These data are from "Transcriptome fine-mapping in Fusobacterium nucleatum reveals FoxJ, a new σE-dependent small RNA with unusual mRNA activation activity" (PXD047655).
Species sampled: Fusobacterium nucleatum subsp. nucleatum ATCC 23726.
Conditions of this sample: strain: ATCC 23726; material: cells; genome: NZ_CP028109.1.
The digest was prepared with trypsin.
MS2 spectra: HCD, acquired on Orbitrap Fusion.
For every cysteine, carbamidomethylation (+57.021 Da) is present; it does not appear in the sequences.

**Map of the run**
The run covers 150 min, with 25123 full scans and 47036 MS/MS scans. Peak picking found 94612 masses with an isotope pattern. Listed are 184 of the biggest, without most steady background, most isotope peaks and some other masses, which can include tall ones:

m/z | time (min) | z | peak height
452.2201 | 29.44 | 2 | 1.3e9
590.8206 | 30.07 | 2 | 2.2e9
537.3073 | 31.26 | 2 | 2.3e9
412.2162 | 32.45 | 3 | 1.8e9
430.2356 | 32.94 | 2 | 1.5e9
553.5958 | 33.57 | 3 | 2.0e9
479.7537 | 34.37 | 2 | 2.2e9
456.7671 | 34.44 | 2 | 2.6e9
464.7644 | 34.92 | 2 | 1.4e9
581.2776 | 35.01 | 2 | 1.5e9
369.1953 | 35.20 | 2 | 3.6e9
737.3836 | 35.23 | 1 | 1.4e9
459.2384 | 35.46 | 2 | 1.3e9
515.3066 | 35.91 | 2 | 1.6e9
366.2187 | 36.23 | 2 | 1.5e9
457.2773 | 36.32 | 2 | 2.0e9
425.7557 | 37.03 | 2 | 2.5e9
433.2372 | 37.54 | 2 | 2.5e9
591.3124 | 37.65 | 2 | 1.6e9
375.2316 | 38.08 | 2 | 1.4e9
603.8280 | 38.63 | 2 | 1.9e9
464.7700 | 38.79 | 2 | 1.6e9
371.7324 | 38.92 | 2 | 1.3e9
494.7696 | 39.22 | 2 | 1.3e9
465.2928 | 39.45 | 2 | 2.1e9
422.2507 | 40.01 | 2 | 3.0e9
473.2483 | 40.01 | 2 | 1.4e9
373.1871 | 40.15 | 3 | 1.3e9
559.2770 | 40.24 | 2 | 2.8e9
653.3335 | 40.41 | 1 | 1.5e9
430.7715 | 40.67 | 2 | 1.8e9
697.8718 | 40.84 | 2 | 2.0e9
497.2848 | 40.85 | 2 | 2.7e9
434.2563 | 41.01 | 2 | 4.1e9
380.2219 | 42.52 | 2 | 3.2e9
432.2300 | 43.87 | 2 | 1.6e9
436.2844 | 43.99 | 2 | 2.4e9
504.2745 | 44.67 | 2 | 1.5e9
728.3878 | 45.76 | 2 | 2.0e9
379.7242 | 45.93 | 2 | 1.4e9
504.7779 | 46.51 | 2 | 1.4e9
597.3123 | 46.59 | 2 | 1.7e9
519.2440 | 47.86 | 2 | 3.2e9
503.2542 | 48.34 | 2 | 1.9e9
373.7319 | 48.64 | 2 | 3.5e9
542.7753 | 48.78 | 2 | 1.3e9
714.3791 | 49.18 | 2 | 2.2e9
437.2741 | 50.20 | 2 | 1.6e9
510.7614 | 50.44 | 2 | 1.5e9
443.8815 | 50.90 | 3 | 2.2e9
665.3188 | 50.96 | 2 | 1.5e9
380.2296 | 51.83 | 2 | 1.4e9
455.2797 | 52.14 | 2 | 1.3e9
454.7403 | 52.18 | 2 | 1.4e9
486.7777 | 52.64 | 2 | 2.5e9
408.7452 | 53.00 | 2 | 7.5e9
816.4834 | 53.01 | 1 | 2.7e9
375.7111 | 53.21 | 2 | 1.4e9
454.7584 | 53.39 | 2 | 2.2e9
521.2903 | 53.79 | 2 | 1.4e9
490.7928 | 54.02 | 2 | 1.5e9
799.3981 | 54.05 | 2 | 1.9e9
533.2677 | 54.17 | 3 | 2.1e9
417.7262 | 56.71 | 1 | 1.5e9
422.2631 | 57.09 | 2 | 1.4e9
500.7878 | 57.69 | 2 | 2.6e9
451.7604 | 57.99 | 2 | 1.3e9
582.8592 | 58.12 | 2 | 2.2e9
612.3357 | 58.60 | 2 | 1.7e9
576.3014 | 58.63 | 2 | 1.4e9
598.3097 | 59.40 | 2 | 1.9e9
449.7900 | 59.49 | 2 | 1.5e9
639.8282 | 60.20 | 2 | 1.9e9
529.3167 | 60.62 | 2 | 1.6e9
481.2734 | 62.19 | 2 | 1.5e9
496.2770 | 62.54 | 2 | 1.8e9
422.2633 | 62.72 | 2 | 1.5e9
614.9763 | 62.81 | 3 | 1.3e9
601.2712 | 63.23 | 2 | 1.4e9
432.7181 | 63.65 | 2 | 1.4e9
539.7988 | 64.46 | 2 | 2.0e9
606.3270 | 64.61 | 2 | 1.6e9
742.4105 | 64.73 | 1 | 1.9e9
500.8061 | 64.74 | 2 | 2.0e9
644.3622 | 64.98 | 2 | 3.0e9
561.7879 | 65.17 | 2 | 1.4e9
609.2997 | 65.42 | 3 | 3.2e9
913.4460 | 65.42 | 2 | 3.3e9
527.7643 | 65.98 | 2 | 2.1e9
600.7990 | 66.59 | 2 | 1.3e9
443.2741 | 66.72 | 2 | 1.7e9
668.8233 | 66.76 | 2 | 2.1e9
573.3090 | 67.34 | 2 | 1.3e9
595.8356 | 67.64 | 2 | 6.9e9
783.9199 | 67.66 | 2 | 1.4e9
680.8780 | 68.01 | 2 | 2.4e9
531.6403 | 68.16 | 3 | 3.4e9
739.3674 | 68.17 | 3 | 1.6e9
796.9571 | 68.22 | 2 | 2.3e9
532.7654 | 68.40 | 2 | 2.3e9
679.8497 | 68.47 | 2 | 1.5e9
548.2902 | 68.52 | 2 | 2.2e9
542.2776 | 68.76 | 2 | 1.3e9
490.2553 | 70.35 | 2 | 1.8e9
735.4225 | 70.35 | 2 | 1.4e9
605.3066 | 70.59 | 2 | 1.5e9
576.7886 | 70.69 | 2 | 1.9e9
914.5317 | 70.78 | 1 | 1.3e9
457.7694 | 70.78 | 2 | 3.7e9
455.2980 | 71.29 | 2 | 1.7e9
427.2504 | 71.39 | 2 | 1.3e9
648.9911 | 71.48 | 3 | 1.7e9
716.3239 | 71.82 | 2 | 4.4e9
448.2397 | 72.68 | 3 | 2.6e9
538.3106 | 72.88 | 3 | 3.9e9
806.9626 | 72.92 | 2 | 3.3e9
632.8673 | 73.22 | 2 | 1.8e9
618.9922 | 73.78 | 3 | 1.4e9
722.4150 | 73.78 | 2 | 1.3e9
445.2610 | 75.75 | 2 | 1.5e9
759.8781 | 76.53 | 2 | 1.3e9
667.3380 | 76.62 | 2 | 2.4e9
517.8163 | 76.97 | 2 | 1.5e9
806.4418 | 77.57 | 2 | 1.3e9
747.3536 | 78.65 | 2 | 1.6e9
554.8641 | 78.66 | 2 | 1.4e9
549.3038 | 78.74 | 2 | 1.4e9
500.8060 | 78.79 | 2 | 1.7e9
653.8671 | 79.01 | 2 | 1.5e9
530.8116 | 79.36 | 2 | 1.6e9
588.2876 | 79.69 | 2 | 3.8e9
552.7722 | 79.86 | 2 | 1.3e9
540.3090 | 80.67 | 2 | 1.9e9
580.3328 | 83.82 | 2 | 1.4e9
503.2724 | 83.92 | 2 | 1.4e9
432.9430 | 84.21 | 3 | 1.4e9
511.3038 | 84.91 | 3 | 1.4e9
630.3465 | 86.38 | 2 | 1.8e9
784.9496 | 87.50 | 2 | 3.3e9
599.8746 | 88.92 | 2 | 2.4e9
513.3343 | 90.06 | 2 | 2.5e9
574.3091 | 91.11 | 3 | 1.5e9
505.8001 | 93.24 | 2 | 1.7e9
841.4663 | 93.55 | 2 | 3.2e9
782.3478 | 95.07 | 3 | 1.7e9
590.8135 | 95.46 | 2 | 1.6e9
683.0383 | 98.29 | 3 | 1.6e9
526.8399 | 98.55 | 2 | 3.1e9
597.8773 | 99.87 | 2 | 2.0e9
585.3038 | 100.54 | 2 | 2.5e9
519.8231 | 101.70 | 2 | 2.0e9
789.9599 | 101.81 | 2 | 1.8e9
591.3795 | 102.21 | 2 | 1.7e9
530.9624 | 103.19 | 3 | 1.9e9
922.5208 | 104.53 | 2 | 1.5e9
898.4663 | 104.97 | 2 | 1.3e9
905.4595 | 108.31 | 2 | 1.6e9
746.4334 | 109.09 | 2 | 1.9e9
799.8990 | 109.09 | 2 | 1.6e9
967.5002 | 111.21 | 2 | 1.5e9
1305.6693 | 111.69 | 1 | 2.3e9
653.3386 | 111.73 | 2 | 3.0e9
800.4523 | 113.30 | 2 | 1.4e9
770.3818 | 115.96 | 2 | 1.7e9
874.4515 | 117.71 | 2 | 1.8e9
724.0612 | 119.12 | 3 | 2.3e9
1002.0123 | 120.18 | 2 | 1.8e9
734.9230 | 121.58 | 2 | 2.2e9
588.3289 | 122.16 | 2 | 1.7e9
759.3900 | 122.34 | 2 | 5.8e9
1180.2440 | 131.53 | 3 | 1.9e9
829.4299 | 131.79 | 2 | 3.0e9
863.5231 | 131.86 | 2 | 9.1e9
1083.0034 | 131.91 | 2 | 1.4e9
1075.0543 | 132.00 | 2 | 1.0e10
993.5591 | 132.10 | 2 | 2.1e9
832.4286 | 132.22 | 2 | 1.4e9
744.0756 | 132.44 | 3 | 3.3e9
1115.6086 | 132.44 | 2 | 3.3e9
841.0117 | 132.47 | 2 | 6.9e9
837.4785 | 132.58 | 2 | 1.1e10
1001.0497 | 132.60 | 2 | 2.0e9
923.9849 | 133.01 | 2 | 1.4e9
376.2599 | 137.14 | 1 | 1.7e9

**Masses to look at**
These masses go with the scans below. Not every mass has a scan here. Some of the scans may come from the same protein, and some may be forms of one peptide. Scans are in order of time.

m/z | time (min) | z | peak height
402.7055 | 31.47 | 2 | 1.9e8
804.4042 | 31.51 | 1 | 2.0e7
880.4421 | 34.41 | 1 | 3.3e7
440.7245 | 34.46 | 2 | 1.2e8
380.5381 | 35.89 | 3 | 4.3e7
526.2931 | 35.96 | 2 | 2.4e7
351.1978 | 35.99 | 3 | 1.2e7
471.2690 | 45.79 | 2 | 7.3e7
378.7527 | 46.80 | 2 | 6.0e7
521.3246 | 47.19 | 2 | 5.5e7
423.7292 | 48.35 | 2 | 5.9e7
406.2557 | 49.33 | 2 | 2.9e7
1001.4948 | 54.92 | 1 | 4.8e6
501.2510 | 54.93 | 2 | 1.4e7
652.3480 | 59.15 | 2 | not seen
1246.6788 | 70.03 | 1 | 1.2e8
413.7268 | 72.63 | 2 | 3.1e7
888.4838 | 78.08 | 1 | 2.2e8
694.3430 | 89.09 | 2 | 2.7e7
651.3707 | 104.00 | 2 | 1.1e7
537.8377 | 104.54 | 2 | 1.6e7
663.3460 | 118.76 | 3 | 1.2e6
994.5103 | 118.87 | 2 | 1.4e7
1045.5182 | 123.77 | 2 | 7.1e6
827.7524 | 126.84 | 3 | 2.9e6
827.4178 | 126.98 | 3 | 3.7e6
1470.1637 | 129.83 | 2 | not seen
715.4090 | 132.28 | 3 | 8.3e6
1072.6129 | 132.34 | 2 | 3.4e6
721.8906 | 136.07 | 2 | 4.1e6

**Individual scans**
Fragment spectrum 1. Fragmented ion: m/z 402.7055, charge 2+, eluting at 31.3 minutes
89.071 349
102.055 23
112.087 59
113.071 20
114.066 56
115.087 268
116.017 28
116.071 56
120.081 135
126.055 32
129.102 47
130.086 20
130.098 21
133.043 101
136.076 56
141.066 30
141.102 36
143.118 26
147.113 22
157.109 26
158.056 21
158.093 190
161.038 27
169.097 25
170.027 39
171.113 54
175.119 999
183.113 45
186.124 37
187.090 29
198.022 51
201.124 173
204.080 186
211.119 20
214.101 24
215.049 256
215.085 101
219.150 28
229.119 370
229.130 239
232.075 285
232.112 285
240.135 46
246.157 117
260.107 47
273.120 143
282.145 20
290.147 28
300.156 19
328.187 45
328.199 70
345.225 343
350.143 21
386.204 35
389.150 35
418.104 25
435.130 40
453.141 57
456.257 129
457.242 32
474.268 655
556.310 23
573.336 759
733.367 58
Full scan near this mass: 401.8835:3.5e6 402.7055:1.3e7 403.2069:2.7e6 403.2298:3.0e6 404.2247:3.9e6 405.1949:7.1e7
Peptide: ACVEVAR - very high
From: Putative endoribonuclease L-PSP (HMPREF0397_1224, D5RDD9)
Marked peaks:
m/z 175.119: y1
m/z 246.157: y2
m/z 345.225: y3
m/z 474.268: y4
m/z 573.336: y5
m/z 733.367: y6
m/z 232.075: b2
m/z 157.109: y1-H2O
m/z 158.093: y1-NH3
m/z 229.130: y2-NH3
m/z 328.199: y3-NH3
m/z 456.257: y4-H2O
m/z 457.242: y4-NH3
m/z 556.310: y5-NH3
m/z 204.080: a2
m/z 143.118: int. VA-CO
m/z 171.113: int. VA
m/z 201.124: int. VE-CO
m/z 229.119: int. VE
m/z 232.112: int. CV-CO
m/z 260.107: int. CV
m/z 282.145: int. EVA-H2O
m/z 300.156: int. EVA
m/z 328.187: int. VEV
m/z 389.150: int. CVE
m/z 102.055: Imm-E
m/z 112.087: Imm-R-NH3
m/z 133.043: Imm-C(cam)

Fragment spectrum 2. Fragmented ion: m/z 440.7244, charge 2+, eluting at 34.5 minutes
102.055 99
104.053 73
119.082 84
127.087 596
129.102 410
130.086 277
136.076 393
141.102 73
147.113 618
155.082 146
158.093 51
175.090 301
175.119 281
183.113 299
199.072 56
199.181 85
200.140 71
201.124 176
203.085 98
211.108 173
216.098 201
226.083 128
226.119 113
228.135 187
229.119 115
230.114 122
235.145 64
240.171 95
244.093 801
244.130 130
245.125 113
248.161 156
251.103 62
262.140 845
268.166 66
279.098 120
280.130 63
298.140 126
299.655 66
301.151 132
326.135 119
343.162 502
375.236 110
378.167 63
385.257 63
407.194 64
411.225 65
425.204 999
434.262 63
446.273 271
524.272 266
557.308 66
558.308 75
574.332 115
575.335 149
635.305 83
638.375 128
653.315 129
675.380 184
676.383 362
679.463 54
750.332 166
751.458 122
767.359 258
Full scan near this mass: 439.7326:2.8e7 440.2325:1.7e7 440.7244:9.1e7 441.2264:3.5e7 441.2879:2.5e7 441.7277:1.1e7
Peptide: INEVYDK - very high
From: Putative endoribonuclease L-PSP (HMPREF0397_1224, D5RDD9)
Marked peaks:
m/z 147.113: y1
m/z 262.140: y2
m/z 425.204: y3
m/z 524.272: y4
m/z 653.315: y5
m/z 767.359: y6
m/z 228.135: b2
m/z 129.102: y1-H2O
m/z 130.086: y1-NH3
m/z 244.130: y2-H2O
m/z 407.194: y3-H2O
m/z 635.305: y5-H2O
m/z 750.332: y6-NH3
m/z 211.108: b2-NH3
m/z 200.140: a2
m/z 343.162: int. NEV
m/z 378.167: int. VYD
m/z 102.055: Imm-E
m/z 136.076: Imm-Y
Probably co-isolated: AMTQAISR, 2+, precursor 439.23. Ions: y1 175.119, b2 203.085, y3 375.236, y4 446.273, y5 574.332, y6 675.380

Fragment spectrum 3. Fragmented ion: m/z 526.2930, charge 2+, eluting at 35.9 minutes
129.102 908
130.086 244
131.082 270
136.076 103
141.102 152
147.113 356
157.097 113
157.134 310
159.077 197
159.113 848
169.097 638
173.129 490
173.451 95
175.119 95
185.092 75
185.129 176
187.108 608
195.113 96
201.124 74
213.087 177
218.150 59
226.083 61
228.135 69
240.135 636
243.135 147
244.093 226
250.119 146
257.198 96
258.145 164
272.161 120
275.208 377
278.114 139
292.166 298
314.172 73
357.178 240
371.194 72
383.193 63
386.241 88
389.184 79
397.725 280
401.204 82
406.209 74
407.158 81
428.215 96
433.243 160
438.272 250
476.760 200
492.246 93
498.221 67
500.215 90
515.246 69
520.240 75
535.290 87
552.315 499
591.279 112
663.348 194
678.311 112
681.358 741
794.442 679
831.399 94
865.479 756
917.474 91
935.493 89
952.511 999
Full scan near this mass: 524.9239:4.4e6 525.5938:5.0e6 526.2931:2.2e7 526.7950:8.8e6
Peptide: VSALENYKK - very high
From: Tetratricopeptide repeat protein (HMPREF0397_0523, D5RBD8)
Marked peaks:
m/z 147.113: y1
m/z 275.208: y2
m/z 438.272: y3
m/z 552.315: y4
m/z 681.358: y5
m/z 794.442: y6
m/z 397.725: y6++
m/z 865.479: y7
m/z 433.243: y7++
m/z 952.511: y8
m/z 476.760: y8++
m/z 187.108: b2
m/z 258.145: b3
m/z 129.102: y1-H2O
m/z 130.086: y1-NH3
m/z 257.198: y2-H2O
m/z 535.290: y4-NH3
m/z 663.348: y5-H2O
m/z 935.493: y8-NH3
m/z 169.097: b2-H2O
m/z 240.135: b3-H2O
m/z 159.113: a2
m/z 131.082: int. SA-CO
m/z 157.134: int. AL-CO
m/z 159.077: int. SA
m/z 185.129: int. AL
m/z 226.083: int. EN-H2O
m/z 243.135: int. LE
m/z 244.093: int. EN
m/z 250.119: int. NY-CO
m/z 272.161: int. SAL
m/z 278.114: int. NY
m/z 292.166: int. YK
m/z 314.172: int. ALE
m/z 357.178: int. LEN
m/z 401.204: int. SALE
m/z 406.209: int. NYK
m/z 407.158: int. ENY
m/z 428.215: int. ALEN
m/z 520.240: int. LENY
m/z 136.076: Imm-Y

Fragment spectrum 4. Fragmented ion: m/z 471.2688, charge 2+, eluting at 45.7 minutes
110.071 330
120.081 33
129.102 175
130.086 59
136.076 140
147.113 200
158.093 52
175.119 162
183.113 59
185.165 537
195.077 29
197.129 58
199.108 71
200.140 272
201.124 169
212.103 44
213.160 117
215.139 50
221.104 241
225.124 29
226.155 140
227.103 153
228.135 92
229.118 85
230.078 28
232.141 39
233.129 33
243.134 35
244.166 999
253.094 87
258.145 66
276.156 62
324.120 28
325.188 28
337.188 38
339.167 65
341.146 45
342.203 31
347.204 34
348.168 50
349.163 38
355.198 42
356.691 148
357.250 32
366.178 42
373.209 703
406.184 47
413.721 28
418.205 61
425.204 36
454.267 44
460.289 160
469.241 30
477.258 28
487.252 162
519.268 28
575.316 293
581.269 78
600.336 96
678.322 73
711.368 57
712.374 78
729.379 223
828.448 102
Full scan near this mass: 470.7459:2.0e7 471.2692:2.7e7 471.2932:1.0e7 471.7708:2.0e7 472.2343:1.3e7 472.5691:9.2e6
Peptide: IVEINPEK - very high
From: Trk system potassium uptake protein TrkA (trkA, D5RB08)
Marked peaks:
m/z 147.113: y1
m/z 276.156: y2
m/z 373.209: y3
m/z 487.252: y4
m/z 600.336: y5
m/z 729.379: y6
m/z 828.448: y7
m/z 213.160: b2
m/z 342.203: b3
m/z 129.102: y1-H2O
m/z 130.086: y1-NH3
m/z 258.145: y2-H2O
m/z 355.198: y3-H2O
m/z 469.241: y4-H2O
m/z 711.368: y6-H2O
m/z 185.165: a2
m/z 325.188: int. INP
m/z 341.146: int. NPE

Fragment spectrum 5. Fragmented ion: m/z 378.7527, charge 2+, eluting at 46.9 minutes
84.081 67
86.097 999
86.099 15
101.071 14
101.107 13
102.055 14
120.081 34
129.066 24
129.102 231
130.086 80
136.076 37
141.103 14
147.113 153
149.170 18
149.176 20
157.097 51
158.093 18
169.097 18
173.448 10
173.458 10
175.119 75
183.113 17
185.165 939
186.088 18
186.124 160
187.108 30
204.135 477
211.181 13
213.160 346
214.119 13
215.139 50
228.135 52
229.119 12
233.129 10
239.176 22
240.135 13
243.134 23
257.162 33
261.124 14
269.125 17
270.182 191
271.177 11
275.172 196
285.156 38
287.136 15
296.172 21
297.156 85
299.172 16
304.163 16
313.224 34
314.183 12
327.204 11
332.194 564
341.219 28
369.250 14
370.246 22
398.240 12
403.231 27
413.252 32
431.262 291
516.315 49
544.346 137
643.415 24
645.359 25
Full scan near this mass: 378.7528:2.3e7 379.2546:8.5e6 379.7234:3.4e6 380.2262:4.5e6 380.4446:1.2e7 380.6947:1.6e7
Peptide: IVIVGAGK - very high
From: Trk system potassium uptake protein TrkA (trkA, D5RB08)
Marked peaks:
m/z 147.113: y1
m/z 204.135: y2
m/z 275.172: y3
m/z 332.194: y4
m/z 431.262: y5
m/z 544.346: y6
m/z 643.415: y7
m/z 213.160: b2
m/z 129.102: y1-H2O
m/z 130.086: y1-NH3
m/z 186.124: y2-H2O
m/z 187.108: y2-NH3
m/z 257.162: y3-H2O
m/z 314.183: y4-H2O
m/z 185.165: a2
m/z 101.071: int. GA-CO
m/z 129.066: int. GA
m/z 157.097: int. VG
m/z 186.088: int. GAG
m/z 228.135: int. VGA
m/z 270.182: int. IVG
m/z 285.156: int. VGAG
m/z 341.219: int. IVGA
m/z 369.250: int. VIVG
m/z 84.081: Imm-K-NH3
m/z 86.097: Imm-L/I
m/z 101.107: Imm-K

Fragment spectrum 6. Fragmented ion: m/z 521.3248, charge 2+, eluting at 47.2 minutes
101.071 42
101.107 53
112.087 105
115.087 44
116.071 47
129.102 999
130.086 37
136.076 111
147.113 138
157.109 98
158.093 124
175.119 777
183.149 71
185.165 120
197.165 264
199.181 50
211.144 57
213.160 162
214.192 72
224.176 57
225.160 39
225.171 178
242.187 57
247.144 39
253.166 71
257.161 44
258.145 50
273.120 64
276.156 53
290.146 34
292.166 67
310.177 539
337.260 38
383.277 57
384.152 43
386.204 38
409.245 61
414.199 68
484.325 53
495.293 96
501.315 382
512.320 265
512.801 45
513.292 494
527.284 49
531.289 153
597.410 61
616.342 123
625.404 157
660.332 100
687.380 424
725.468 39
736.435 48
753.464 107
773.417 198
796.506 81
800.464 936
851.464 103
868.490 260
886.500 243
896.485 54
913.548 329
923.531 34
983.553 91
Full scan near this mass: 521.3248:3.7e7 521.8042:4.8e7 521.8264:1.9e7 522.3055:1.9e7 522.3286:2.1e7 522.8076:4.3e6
Peptide: KIIADNIVR - very high
From: Trk system potassium uptake protein TrkA (trkA, D5RB08)
Marked peaks:
m/z 175.119: y1
m/z 501.315: y4
m/z 616.342: y5
m/z 687.380: y6
m/z 800.464: y7
m/z 913.548: y8
m/z 242.187: b2
m/z 157.109: y1-H2O
m/z 158.093: y1-NH3
m/z 257.161: y2-NH3
m/z 224.176: b2-H2O
m/z 225.160: b2-NH3
m/z 337.260: b3-H2O
m/z 101.107: a1
m/z 214.192: a2
m/z 512.320: precursor-H2O++
m/z 414.199: int. IADN
m/z 112.087: Imm-R-NH3
Probably co-isolated: RLIELQDR, 2+, precursor 521.80. Ions: y2 290.146, b3 383.277, y4 531.289, b5 625.404, y5 660.332, b6 753.464, y6 773.417, b7 868.490, y7 886.500

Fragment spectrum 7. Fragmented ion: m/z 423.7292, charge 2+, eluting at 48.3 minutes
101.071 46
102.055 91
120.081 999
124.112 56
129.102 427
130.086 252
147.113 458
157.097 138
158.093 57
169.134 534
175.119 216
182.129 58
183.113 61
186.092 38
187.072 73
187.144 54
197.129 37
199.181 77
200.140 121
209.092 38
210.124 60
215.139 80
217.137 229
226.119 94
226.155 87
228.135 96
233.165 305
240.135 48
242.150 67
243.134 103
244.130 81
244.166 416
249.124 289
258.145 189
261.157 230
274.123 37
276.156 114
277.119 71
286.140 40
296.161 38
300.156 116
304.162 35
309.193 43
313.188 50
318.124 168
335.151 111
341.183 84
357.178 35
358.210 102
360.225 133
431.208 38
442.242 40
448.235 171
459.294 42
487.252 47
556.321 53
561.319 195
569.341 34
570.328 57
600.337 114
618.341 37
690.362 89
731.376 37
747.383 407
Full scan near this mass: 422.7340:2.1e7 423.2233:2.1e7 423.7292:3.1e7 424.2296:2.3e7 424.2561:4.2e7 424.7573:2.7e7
Peptide: VGELLCR - very high
From: Trk system potassium uptake protein TrkA (trkA, D5RB08)
Marked peaks:
m/z 175.119: y1
m/z 335.151: y2
m/z 448.235: y3
m/z 561.319: y4
m/z 690.362: y5
m/z 747.383: y6
m/z 157.097: b2
m/z 286.140: b3
m/z 158.093: y1-NH3
m/z 318.124: y2-NH3
m/z 431.208: y3-NH3
m/z 129.102: a2
m/z 258.145: a3
m/z 300.156: int. GEL
m/z 102.055: Imm-E
Probably co-isolated: LMLENPK, 2+, precursor 422.73. Ions: y1 147.113, y2 244.166, y3 358.210, y4 487.252, y5 600.337, y6 731.376

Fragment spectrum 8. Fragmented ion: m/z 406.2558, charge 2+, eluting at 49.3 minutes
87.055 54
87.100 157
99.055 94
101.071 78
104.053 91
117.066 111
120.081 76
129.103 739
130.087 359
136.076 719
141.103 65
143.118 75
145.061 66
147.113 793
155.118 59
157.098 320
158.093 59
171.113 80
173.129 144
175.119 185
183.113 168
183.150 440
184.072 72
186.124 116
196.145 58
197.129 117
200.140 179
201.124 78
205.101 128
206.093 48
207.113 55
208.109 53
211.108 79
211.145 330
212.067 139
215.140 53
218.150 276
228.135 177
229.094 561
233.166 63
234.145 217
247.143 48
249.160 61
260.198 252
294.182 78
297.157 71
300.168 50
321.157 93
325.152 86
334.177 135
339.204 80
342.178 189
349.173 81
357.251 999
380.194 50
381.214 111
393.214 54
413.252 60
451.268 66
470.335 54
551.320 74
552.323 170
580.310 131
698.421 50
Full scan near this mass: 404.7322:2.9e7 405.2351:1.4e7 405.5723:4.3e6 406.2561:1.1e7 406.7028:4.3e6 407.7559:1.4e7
Peptide: INNIPLK - high
From: Trk system potassium uptake protein TrkA (trkA, D5RB08)
Marked peaks:
m/z 147.113: y1
m/z 260.198: y2
m/z 357.251: y3
m/z 470.335: y4
m/z 698.421: y6
m/z 228.135: b2
m/z 342.178: b3
m/z 129.103: y1-H2O
m/z 130.087: y1-NH3
m/z 211.108: b2-NH3
m/z 325.152: b3-NH3
m/z 200.140: a2
m/z 87.055: Imm-N

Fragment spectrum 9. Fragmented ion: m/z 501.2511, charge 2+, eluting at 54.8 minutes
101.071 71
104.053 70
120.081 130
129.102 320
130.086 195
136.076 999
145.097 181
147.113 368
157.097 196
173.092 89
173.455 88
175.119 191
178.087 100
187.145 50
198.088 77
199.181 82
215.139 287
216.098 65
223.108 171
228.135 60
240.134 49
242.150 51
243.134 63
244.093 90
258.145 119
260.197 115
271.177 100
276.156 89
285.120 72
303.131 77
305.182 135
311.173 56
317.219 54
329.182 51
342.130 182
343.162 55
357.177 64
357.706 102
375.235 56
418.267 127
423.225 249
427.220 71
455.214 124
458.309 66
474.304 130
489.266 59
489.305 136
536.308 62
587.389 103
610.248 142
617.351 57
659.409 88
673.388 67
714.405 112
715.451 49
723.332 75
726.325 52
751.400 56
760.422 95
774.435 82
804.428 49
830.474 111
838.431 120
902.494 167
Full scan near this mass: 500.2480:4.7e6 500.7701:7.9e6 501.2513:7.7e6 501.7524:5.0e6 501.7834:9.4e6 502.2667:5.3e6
Peptide: YSNTIFEK - very high
From: Tetratricopeptide repeat protein (HMPREF0397_0523, D5RBD8)
Marked peaks:
m/z 147.113: y1
m/z 276.156: y2
m/z 423.225: y3
m/z 536.308: y4
m/z 751.400: y6
m/z 838.431: y7
m/z 129.102: y1-H2O
m/z 130.086: y1-NH3
m/z 258.145: y2-H2O
m/z 223.108: a2
m/z 285.120: int. SNT-H2O
m/z 303.131: int. SNT
m/z 311.173: int. NTI-H2O
m/z 329.182: int. NTI
m/z 120.081: Imm-F
m/z 136.076: Imm-Y
Probably co-isolated: VGADGIALGTK, 2+, precursor 501.29. Ions: b2 157.097, b3 228.135, y3 305.182, b4 343.162, y4 418.267, y5 489.305, y7 659.409, y8 774.435, y10 902.494

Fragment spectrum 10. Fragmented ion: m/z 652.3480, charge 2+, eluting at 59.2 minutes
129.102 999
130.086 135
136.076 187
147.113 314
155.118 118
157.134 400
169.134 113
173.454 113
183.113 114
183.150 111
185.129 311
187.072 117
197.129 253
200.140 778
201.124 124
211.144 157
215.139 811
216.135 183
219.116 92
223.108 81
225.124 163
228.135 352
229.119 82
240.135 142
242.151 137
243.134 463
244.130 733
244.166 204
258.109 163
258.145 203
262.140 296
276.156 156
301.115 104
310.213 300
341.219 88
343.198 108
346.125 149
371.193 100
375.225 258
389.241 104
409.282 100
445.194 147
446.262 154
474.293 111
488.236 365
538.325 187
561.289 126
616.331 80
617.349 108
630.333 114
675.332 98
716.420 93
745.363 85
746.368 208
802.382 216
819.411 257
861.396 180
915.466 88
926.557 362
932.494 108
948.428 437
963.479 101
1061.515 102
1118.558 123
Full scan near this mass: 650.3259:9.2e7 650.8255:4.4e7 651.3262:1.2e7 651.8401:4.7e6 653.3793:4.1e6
Peptide: NIIAFEKPEDK - high
From: Permease, YjgP/YjgQ family (HMPREF0397_0166, D5RAD1)
Marked peaks:
m/z 147.113: y1
m/z 262.140: y2
m/z 488.236: y4
m/z 616.331: y5
m/z 963.479: y8
m/z 228.135: b2
m/z 341.219: b3
m/z 129.102: y1-H2O
m/z 130.086: y1-NH3
m/z 244.130: y2-H2O
m/z 200.140: a2
Probably co-isolated: IAGEISEEVVEK, 2+, precursor 651.84. Ions: b2 185.129, b3 242.151, y2 276.156, b4 371.193, y3 375.225, y4 474.293, y7 819.411, y8 932.494, y10 1118.558

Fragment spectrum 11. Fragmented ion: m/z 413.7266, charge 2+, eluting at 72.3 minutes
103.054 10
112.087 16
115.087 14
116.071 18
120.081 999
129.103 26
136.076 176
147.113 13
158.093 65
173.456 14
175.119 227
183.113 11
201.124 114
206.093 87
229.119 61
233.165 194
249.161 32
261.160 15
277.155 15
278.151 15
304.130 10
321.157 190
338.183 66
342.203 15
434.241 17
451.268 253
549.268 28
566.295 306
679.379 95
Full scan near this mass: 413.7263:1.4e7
Peptide: unknown

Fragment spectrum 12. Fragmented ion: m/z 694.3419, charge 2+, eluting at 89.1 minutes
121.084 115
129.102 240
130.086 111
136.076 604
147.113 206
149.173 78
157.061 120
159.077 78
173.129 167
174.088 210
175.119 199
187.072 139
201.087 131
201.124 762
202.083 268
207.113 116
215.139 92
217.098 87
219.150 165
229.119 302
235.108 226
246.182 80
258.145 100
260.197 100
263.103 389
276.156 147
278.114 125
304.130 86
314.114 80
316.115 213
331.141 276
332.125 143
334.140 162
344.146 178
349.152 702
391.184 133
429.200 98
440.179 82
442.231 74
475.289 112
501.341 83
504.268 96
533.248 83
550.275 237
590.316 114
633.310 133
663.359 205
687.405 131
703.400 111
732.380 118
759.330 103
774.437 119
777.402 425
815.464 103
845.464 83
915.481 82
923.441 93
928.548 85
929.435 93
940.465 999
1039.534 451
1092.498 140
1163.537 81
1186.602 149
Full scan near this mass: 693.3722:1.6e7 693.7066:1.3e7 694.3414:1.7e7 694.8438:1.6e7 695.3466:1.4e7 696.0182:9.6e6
Peptide: NSFVYNLNNFR - very high
From: Tetratricopeptide repeat protein (HMPREF0397_0523, D5RBD8)
Marked peaks:
m/z 175.119: y1
m/z 550.275: y4
m/z 663.359: y5
m/z 777.402: y6
m/z 940.465: y7
m/z 1039.534: y8
m/z 1186.602: y9
m/z 202.083: b2
m/z 349.152: b3
m/z 533.248: y4-NH3
m/z 923.441: y7-NH3
m/z 331.141: b3-H2O
m/z 332.125: b3-NH3
m/z 174.088: a2
m/z 207.113: int. SF-CO
m/z 217.098: int. SF-H2O
m/z 235.108: int. SF
m/z 278.114: int. YN
m/z 136.076: Imm-Y
Probably co-isolated: DLDAELVEIDEK, 2+, precursor 694.84. Ions: y1 147.113, b2 229.119, y2 276.156, b3 344.146, y3 391.184, y4 504.268, y5 633.310, y6 732.380, y7 845.464

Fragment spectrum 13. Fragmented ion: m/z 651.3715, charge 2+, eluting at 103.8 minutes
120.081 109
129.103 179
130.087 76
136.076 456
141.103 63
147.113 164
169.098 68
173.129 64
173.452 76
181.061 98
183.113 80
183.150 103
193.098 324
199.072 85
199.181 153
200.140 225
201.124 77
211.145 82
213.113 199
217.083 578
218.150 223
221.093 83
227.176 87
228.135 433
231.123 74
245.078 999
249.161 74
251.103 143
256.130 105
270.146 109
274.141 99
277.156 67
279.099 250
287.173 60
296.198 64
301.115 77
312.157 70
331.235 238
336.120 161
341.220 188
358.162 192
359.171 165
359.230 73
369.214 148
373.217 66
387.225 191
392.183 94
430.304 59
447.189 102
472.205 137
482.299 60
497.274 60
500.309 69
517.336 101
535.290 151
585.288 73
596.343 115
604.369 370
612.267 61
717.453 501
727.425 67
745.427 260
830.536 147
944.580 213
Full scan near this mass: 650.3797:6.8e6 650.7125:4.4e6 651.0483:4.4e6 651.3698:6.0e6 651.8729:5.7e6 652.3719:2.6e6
Peptide: DEINIISSVIAK - very high
From: Trk system potassium uptake protein TrkA (trkA, D5RB08)
Marked peaks:
m/z 147.113: y1
m/z 218.150: y2
m/z 331.235: y3
m/z 430.304: y4
m/z 517.336: y5
m/z 604.369: y6
m/z 717.453: y7
m/z 359.230: y7++
m/z 830.536: y8
m/z 944.580: y9
m/z 245.078: b2
m/z 358.162: b3
m/z 472.205: b4
m/z 585.288: b5
m/z 129.103: y1-H2O
m/z 130.087: y1-NH3
m/z 200.140: y2-H2O
m/z 201.124: y2-NH3
m/z 500.309: y5-NH3
m/z 217.083: a2
m/z 199.181: int. II-CO
m/z 227.176: int. II
m/z 228.135: int. IN
m/z 256.130: int. SSV-H2O
m/z 274.141: int. SSV
m/z 341.220: int. INI
m/z 387.225: int. ISSV

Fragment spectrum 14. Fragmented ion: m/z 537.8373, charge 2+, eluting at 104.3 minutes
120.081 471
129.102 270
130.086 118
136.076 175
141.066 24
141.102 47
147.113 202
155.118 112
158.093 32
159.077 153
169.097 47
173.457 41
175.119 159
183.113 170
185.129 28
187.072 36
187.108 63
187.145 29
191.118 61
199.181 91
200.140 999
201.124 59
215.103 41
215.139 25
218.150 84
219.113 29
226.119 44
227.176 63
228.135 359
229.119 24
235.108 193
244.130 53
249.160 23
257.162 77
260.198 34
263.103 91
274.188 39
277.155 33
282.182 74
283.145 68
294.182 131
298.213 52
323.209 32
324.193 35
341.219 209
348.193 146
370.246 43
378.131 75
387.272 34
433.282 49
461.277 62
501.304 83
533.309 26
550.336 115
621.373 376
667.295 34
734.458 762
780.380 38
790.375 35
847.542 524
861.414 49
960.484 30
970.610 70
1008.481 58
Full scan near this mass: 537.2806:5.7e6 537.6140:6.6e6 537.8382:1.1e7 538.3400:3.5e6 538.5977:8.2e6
Peptide: NLIIAYIVR - moderate; else NLLIAYIVR - very low
From: Trk system potassium uptake protein TrkA (trkA, D5RB08)
Marked peaks (best match):
m/z 175.119: y1
m/z 274.188: y2
m/z 387.272: y3
m/z 550.336: y4
m/z 621.373: y5
m/z 734.458: y6
m/z 847.542: y7
m/z 228.135: b2
m/z 341.219: b3
m/z 158.093: y1-NH3
m/z 257.162: y2-NH3
m/z 370.246: y3-NH3
m/z 533.309: y4-NH3
m/z 323.209: b3-H2O
m/z 324.193: b3-NH3
m/z 200.140: a2
m/z 185.129: int. IA
m/z 199.181: int. LI-CO
m/z 227.176: int. LI
m/z 235.108: int. AY
m/z 249.160: int. YI-CO
m/z 277.155: int. YI
m/z 298.213: int. IIA
m/z 348.193: int. IAY
m/z 461.277: int. IIAY
m/z 136.076: Imm-Y

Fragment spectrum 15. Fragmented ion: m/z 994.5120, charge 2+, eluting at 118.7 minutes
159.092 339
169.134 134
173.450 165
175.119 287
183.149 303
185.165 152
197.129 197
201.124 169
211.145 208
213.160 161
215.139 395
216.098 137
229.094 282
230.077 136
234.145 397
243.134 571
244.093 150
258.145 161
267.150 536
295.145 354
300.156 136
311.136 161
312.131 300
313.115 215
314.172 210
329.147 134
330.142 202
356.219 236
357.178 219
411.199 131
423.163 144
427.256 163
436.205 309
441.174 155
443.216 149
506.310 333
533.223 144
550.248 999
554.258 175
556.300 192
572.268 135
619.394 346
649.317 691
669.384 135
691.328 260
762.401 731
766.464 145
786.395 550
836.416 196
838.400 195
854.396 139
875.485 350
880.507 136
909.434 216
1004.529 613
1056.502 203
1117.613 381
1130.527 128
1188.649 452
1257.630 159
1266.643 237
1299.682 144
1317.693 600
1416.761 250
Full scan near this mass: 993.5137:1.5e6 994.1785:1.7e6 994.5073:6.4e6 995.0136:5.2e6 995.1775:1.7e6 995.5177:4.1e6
Peptide: LENNTVEAIEILVNSDSK - very high
From: Trk system potassium uptake protein TrkA (trkA, D5RB08)
Marked peaks:
m/z 234.145: y2
m/z 436.205: y4
m/z 550.248: y5
m/z 649.317: y6
m/z 762.401: y7
m/z 875.485: y8
m/z 1004.529: y9
m/z 1117.613: y10
m/z 1188.649: y11
m/z 1317.693: y12
m/z 1416.761: y13
m/z 243.134: b2
m/z 357.178: b3
m/z 572.268: b5
m/z 533.223: y5-NH3
m/z 1299.682: y12-H2O
m/z 554.258: b5-H2O
m/z 854.396: b8-NH3
m/z 215.139: a2
m/z 185.165: int. LV-CO
m/z 201.124: int. TV
m/z 213.160: int. LV
m/z 216.098: int. NT
m/z 229.094: int. NN
m/z 244.093: int. EN
m/z 300.156: int. VEA
m/z 312.131: int. NNT-H2O
m/z 314.172: int. EAI
m/z 330.142: int. NNT
m/z 356.219: int. IEI
m/z 427.256: int. AIEI
m/z 443.216: int. EAIE

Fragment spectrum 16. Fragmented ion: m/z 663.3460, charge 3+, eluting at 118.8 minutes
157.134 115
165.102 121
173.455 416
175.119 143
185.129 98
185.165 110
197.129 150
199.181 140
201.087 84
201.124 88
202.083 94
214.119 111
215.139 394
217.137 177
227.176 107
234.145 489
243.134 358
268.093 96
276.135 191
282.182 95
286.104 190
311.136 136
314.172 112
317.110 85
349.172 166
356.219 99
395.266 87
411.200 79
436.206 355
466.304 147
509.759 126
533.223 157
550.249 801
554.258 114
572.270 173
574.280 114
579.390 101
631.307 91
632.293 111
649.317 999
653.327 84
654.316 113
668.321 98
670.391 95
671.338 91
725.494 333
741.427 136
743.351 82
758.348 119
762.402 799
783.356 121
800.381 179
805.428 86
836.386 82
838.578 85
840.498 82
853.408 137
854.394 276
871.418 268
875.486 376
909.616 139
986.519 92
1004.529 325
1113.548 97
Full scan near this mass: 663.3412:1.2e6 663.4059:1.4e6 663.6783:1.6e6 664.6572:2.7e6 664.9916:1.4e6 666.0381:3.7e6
Same neutral mass as scan 15, in a different charge state and at about the same time. Shared peaks include that scan's b5, y2, y4, y5, y6, y7, y8 and y9.
Peptide: LENNTVEAIEILVNSDSK - very high
From: Trk system potassium uptake protein TrkA (trkA, D5RB08)
Marked peaks:
m/z 234.145: y2
m/z 349.172: y3
m/z 436.206: y4
m/z 550.249: y5
m/z 649.317: y6
m/z 762.402: y7
m/z 875.486: y8
m/z 1004.529: y9
m/z 243.134: b2
m/z 572.270: b5
m/z 671.338: b6
m/z 800.381: b7
m/z 871.418: b8
m/z 1113.548: b10
m/z 533.223: y5-NH3
m/z 631.307: y6-H2O
m/z 632.293: y6-NH3
m/z 986.519: y9-H2O
m/z 554.258: b5-H2O
m/z 653.327: b6-H2O
m/z 654.316: b6-NH3
m/z 783.356: b7-NH3
m/z 853.408: b8-H2O
m/z 854.394: b8-NH3
m/z 215.139: a2
m/z 157.134: int. AI-CO
m/z 185.129: int. AI
m/z 199.181: int. IL-CO
m/z 201.087: int. EA
m/z 201.124: int. TV
m/z 202.083: int. NS
m/z 214.119: int. VN
m/z 227.176: int. IL
m/z 314.172: int. EAI
m/z 317.110: int. NSD
m/z 356.219: int. IEI

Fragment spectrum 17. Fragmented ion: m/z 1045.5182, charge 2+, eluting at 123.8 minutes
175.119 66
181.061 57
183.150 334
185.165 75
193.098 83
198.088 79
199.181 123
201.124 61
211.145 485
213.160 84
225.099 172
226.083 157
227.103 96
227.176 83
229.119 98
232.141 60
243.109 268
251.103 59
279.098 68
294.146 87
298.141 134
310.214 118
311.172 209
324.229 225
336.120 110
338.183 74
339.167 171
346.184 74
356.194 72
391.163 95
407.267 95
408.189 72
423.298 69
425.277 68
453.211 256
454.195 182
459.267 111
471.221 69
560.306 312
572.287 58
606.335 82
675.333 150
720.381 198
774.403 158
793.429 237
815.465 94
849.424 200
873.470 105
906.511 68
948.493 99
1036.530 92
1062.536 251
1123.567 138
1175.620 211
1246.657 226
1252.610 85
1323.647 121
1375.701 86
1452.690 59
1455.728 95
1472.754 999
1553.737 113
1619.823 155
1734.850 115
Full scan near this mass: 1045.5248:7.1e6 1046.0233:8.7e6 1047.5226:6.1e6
Peptide: QNIDFPEALNVENFLNGR - very high
From: Trk system potassium uptake protein TrkA (trkA, D5RB08)
Marked peaks:
m/z 175.119: y1
m/z 232.141: y2
m/z 346.184: y3
m/z 459.267: y4
m/z 606.335: y5
m/z 720.381: y6
m/z 849.424: y7
m/z 948.493: y8
m/z 1062.536: y9
m/z 1175.620: y10
m/z 1246.657: y11
m/z 1375.701: y12
m/z 1472.754: y13
m/z 1619.823: y14
m/z 1734.850: y15
m/z 243.109: b2
m/z 356.194: b3
m/z 471.221: b4
m/z 1455.728: y13-NH3
m/z 225.099: b2-H2O
m/z 226.083: b2-NH3
m/z 338.183: b3-H2O
m/z 339.167: b3-NH3
m/z 453.211: b4-H2O
m/z 454.195: b4-NH3
m/z 201.124: int. ID-CO
m/z 227.103: int. PE
m/z 229.119: int. ID
m/z 298.141: int. PEA
m/z 391.163: int. ENF

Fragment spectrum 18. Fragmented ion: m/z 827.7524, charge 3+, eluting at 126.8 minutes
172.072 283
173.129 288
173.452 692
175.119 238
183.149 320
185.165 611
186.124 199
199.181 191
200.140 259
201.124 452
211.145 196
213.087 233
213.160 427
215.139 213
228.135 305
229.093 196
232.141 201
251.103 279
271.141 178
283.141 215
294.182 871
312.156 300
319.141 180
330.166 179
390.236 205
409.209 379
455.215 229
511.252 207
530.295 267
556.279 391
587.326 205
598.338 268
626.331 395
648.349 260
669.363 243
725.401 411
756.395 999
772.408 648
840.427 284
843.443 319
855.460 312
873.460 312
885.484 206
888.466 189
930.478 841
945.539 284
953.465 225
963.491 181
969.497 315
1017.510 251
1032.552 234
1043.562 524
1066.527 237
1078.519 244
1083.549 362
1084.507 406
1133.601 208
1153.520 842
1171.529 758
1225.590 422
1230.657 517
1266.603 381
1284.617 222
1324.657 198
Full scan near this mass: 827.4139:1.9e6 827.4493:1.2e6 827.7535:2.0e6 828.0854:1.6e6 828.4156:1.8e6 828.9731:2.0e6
Peptide: LVEFHVDEDSILNNVSLFDFK picked at isotope +1 - very high
From: Trk system potassium uptake protein TrkA (trkA, D5RB08)
Marked peaks:
m/z 294.182: y2
m/z 409.209: y3
m/z 556.279: y4
m/z 669.363: y5
m/z 756.395: y6
m/z 855.460: y7
m/z 1083.549: y9
m/z 213.160: b2
m/z 626.331: b5
m/z 725.401: b6
m/z 840.427: b7
m/z 1171.529: b10
m/z 1284.617: b11
m/z 1066.527: y9-NH3
m/z 1153.520: b10-H2O
m/z 1266.603: b11-H2O
m/z 185.165: a2
m/z 598.338: a5
m/z 173.129: int. SI-CO
m/z 200.140: int. LN-CO
m/z 201.124: int. SI
m/z 228.135: int. LN
m/z 229.093: int. NN

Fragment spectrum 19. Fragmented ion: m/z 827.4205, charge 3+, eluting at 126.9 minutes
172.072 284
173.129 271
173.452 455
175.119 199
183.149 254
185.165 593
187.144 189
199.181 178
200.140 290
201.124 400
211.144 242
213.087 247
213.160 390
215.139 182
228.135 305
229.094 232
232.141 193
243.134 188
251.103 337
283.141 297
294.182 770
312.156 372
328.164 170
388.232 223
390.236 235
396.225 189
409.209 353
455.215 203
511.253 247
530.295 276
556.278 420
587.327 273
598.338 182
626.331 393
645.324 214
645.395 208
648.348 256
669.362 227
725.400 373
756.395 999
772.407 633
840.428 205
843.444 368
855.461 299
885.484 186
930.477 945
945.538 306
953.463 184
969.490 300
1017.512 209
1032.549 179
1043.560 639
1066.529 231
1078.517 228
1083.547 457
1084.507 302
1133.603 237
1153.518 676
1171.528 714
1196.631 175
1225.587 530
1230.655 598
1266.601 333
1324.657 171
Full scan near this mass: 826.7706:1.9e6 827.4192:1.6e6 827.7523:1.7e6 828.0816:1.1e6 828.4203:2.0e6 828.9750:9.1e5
Peptide: LVEFHVDEDSILNNVSLFDFK - very high
From: Trk system potassium uptake protein TrkA (trkA, D5RB08)
Marked peaks:
m/z 294.182: y2
m/z 409.209: y3
m/z 556.278: y4
m/z 669.362: y5
m/z 756.395: y6
m/z 855.461: y7
m/z 1083.547: y9
m/z 1196.631: y10
m/z 213.160: b2
m/z 626.331: b5
m/z 725.400: b6
m/z 840.428: b7
m/z 1084.507: b9
m/z 1171.528: b10
m/z 1066.529: y9-NH3
m/z 1153.518: b10-H2O
m/z 1266.601: b11-H2O
m/z 185.165: a2
m/z 598.338: a5
m/z 328.164: int. NNV
Probably co-isolated: VDPANIDEVIVGNVLSAGQAQGVGR, 3+, precursor 826.77. Ions: y1 175.119, y2 232.141, b3 312.156, y4 388.232, y6 587.327, y8 772.407, y9 843.444, y10 930.477, b9 953.463, y11 1043.560

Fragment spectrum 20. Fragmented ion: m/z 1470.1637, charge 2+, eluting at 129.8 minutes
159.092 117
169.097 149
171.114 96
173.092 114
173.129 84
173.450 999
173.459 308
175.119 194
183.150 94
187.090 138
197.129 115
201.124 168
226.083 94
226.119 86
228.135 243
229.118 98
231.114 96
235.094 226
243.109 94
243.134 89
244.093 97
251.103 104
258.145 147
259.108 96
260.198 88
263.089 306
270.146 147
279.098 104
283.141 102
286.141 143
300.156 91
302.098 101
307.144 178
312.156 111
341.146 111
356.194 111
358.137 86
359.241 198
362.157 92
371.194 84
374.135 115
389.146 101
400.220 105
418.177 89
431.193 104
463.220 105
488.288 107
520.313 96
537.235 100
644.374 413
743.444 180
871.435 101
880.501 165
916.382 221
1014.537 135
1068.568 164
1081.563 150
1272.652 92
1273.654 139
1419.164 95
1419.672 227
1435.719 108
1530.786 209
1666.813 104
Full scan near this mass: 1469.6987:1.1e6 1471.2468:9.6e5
Peptide: no reliable match

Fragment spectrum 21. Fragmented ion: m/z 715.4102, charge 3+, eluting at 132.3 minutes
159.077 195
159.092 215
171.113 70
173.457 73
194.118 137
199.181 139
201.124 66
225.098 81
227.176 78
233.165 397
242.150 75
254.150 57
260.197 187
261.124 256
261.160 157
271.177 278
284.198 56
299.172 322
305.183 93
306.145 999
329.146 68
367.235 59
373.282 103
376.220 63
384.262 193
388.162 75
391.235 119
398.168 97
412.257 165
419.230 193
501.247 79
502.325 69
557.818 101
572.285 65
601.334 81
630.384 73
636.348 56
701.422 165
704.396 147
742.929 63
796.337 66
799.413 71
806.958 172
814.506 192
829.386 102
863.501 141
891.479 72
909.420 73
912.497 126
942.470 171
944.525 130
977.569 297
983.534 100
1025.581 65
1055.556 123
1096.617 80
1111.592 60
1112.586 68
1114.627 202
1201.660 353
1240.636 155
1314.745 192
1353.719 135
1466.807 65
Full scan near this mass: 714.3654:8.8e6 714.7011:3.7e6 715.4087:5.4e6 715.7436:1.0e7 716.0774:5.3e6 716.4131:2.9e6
Peptide: SAFIIGAGIISHYLAQELLK - very high
From: Trk system potassium uptake protein TrkA (trkA, D5RB08)
Marked peaks:
m/z 260.197: y2
m/z 373.282: y3
m/z 502.325: y4
m/z 630.384: y5
m/z 701.422: y6
m/z 814.506: y7
m/z 977.569: y8
m/z 1114.627: y9
m/z 557.818: y9++
m/z 1201.660: y10
m/z 601.334: y10++
m/z 1314.745: y11
m/z 742.929: y13++
m/z 806.958: y15++
m/z 863.501: y16++
m/z 159.077: b2
m/z 306.145: b3
m/z 419.230: b4
m/z 1096.617: y9-H2O
m/z 391.235: a4
m/z 171.113: int. IG
m/z 199.181: int. II-CO
m/z 201.124: int. IS
m/z 225.098: int. SH
m/z 227.176: int. II
m/z 233.165: int. FI-CO
m/z 242.150: int. IGA
m/z 261.160: int. FI
m/z 284.198: int. IIG
m/z 299.172: int. IGAG
m/z 329.146: int. AQE
m/z 388.162: int. SHY
m/z 501.247: int. ISHY

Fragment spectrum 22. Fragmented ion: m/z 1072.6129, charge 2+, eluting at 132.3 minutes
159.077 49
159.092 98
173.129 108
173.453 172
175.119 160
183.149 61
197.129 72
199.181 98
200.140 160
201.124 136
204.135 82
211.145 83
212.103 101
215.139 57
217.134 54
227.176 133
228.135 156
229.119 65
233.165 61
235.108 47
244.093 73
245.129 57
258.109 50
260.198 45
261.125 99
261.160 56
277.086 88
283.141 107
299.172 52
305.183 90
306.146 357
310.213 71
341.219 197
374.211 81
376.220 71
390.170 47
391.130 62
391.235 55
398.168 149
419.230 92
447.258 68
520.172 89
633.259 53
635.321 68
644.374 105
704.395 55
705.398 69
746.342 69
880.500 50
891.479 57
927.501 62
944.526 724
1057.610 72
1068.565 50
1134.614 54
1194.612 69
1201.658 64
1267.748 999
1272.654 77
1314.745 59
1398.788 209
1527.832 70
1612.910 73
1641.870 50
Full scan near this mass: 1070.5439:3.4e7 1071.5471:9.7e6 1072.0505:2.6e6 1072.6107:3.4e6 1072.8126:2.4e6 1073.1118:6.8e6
Same neutral mass as scan 21, at another charge and at about the same time. Recurring here: scan 21's b2, b3, b4, y2, y10 and y11.
Peptide: SAFIIGAGIISHYLAQELLK - high
From: Trk system potassium uptake protein TrkA (trkA, D5RB08)
Marked peaks:
m/z 260.198: y2
m/z 1201.658: y10
m/z 1314.745: y11
m/z 1612.910: y15
m/z 159.077: b2
m/z 306.146: b3
m/z 419.230: b4
m/z 391.235: a4

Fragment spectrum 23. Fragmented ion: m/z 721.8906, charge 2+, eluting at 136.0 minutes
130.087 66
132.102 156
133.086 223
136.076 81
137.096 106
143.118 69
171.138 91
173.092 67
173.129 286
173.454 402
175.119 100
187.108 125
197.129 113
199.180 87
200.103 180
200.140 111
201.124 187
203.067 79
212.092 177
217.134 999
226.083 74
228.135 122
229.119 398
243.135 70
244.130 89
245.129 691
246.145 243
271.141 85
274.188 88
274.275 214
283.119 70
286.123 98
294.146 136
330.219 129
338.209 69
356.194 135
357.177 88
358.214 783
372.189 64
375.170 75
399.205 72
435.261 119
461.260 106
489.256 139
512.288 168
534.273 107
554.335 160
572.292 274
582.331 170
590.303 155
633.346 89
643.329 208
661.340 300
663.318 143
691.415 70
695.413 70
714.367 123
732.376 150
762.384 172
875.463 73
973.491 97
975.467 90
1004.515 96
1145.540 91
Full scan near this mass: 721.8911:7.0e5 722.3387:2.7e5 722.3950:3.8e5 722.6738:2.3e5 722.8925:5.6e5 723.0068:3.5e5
Peptide: (-17.03)-QIIPFLMTAAQNI - high
From: inorganic diphosphatase (HMPREF0397_1038, D5RCV3)
Marked peaks:
m/z 132.102: y1
m/z 246.145: y2
m/z 338.209: b3
m/z 435.261: b4
m/z 582.331: b5
m/z 695.413: b6
m/z 228.135: y2-H2O
m/z 229.119: y2-NH3
m/z 356.194: y3-H2O
m/z 357.177: y3-NH3
m/z 197.129: a2
m/z 554.335: a5

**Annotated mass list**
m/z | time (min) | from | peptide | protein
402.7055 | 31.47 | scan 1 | ACVEVAR | Putative endoribonuclease L-PSP (D5RDD9)
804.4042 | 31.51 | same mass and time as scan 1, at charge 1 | ACVEVAR | Putative endoribonuclease L-PSP (D5RDD9)
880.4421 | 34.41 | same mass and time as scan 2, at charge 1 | INEVYDK | Putative endoribonuclease L-PSP (D5RDD9)
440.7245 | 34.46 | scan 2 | INEVYDK | Putative endoribonuclease L-PSP (D5RDD9)
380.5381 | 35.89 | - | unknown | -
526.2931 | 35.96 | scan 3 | VSALENYKK | Tetratricopeptide repeat protein (D5RBD8)
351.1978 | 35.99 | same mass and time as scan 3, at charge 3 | VSALENYKK | Tetratricopeptide repeat protein (D5RBD8)
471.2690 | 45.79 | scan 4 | IVEINPEK | trkA
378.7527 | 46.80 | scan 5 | IVIVGAGK | trkA
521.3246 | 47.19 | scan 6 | KIIADNIVR | trkA
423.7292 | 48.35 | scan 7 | VGELLCR | trkA
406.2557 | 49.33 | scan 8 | INNIPLK | trkA
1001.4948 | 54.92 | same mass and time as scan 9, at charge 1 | YSNTIFEK | Tetratricopeptide repeat protein (D5RBD8)
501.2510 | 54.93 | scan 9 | YSNTIFEK | Tetratricopeptide repeat protein (D5RBD8)
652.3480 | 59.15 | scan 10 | NIIAFEKPEDK | Permease, YjgP/YjgQ family (D5RAD1)
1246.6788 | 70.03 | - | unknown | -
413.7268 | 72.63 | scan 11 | unknown | -
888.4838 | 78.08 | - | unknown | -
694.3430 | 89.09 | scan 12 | NSFVYNLNNFR | Tetratricopeptide repeat protein (D5RBD8)
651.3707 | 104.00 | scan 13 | DEINIISSVIAK | trkA
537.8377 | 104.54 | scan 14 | NLIIAYIVR (I or L uncertain) | trkA
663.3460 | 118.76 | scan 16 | LENNTVEAIEILVNSDSK | trkA
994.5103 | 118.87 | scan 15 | LENNTVEAIEILVNSDSK | trkA
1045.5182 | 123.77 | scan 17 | QNIDFPEALNVENFLNGR | trkA
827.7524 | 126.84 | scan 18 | LVEFHVDEDSILNNVSLFDFK picked at isotope +1 | trkA
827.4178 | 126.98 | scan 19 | LVEFHVDEDSILNNVSLFDFK | trkA
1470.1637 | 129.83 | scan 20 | unknown | -
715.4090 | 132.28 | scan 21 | SAFIIGAGIISHYLAQELLK | trkA
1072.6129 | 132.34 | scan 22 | SAFIIGAGIISHYLAQELLK | trkA
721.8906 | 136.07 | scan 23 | (-17.03)-QIIPFLMTAAQNI | inorganic diphosphatase (D5RCV3)

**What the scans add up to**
- Scans 1 and 2: 2 peptides of Putative endoribonuclease L-PSP (HMPREF0397_1224, D5RDD9). These scans cover residues 91-97 and 107-113 of its 128 residues.
- Scans 3, 9 and 12: 3 peptides of Tetratricopeptide repeat protein (HMPREF0397_0523, D5RBD8). These scans cover residues 44-52, 125-135 and 184-191 of its 265 residues.
- Scans 4, 5, 6, 7, 8, 13, 14, 15, 16, 17, 18, 19, 21 and 22: 11 peptides of Trk system potassium uptake protein TrkA (trkA, D5RB08). These scans cover residues 3-17, 76-87, 132-149, 152-172, 230-249, 256-263, 349-357, 376-400 and 407-415 of its 452 residues.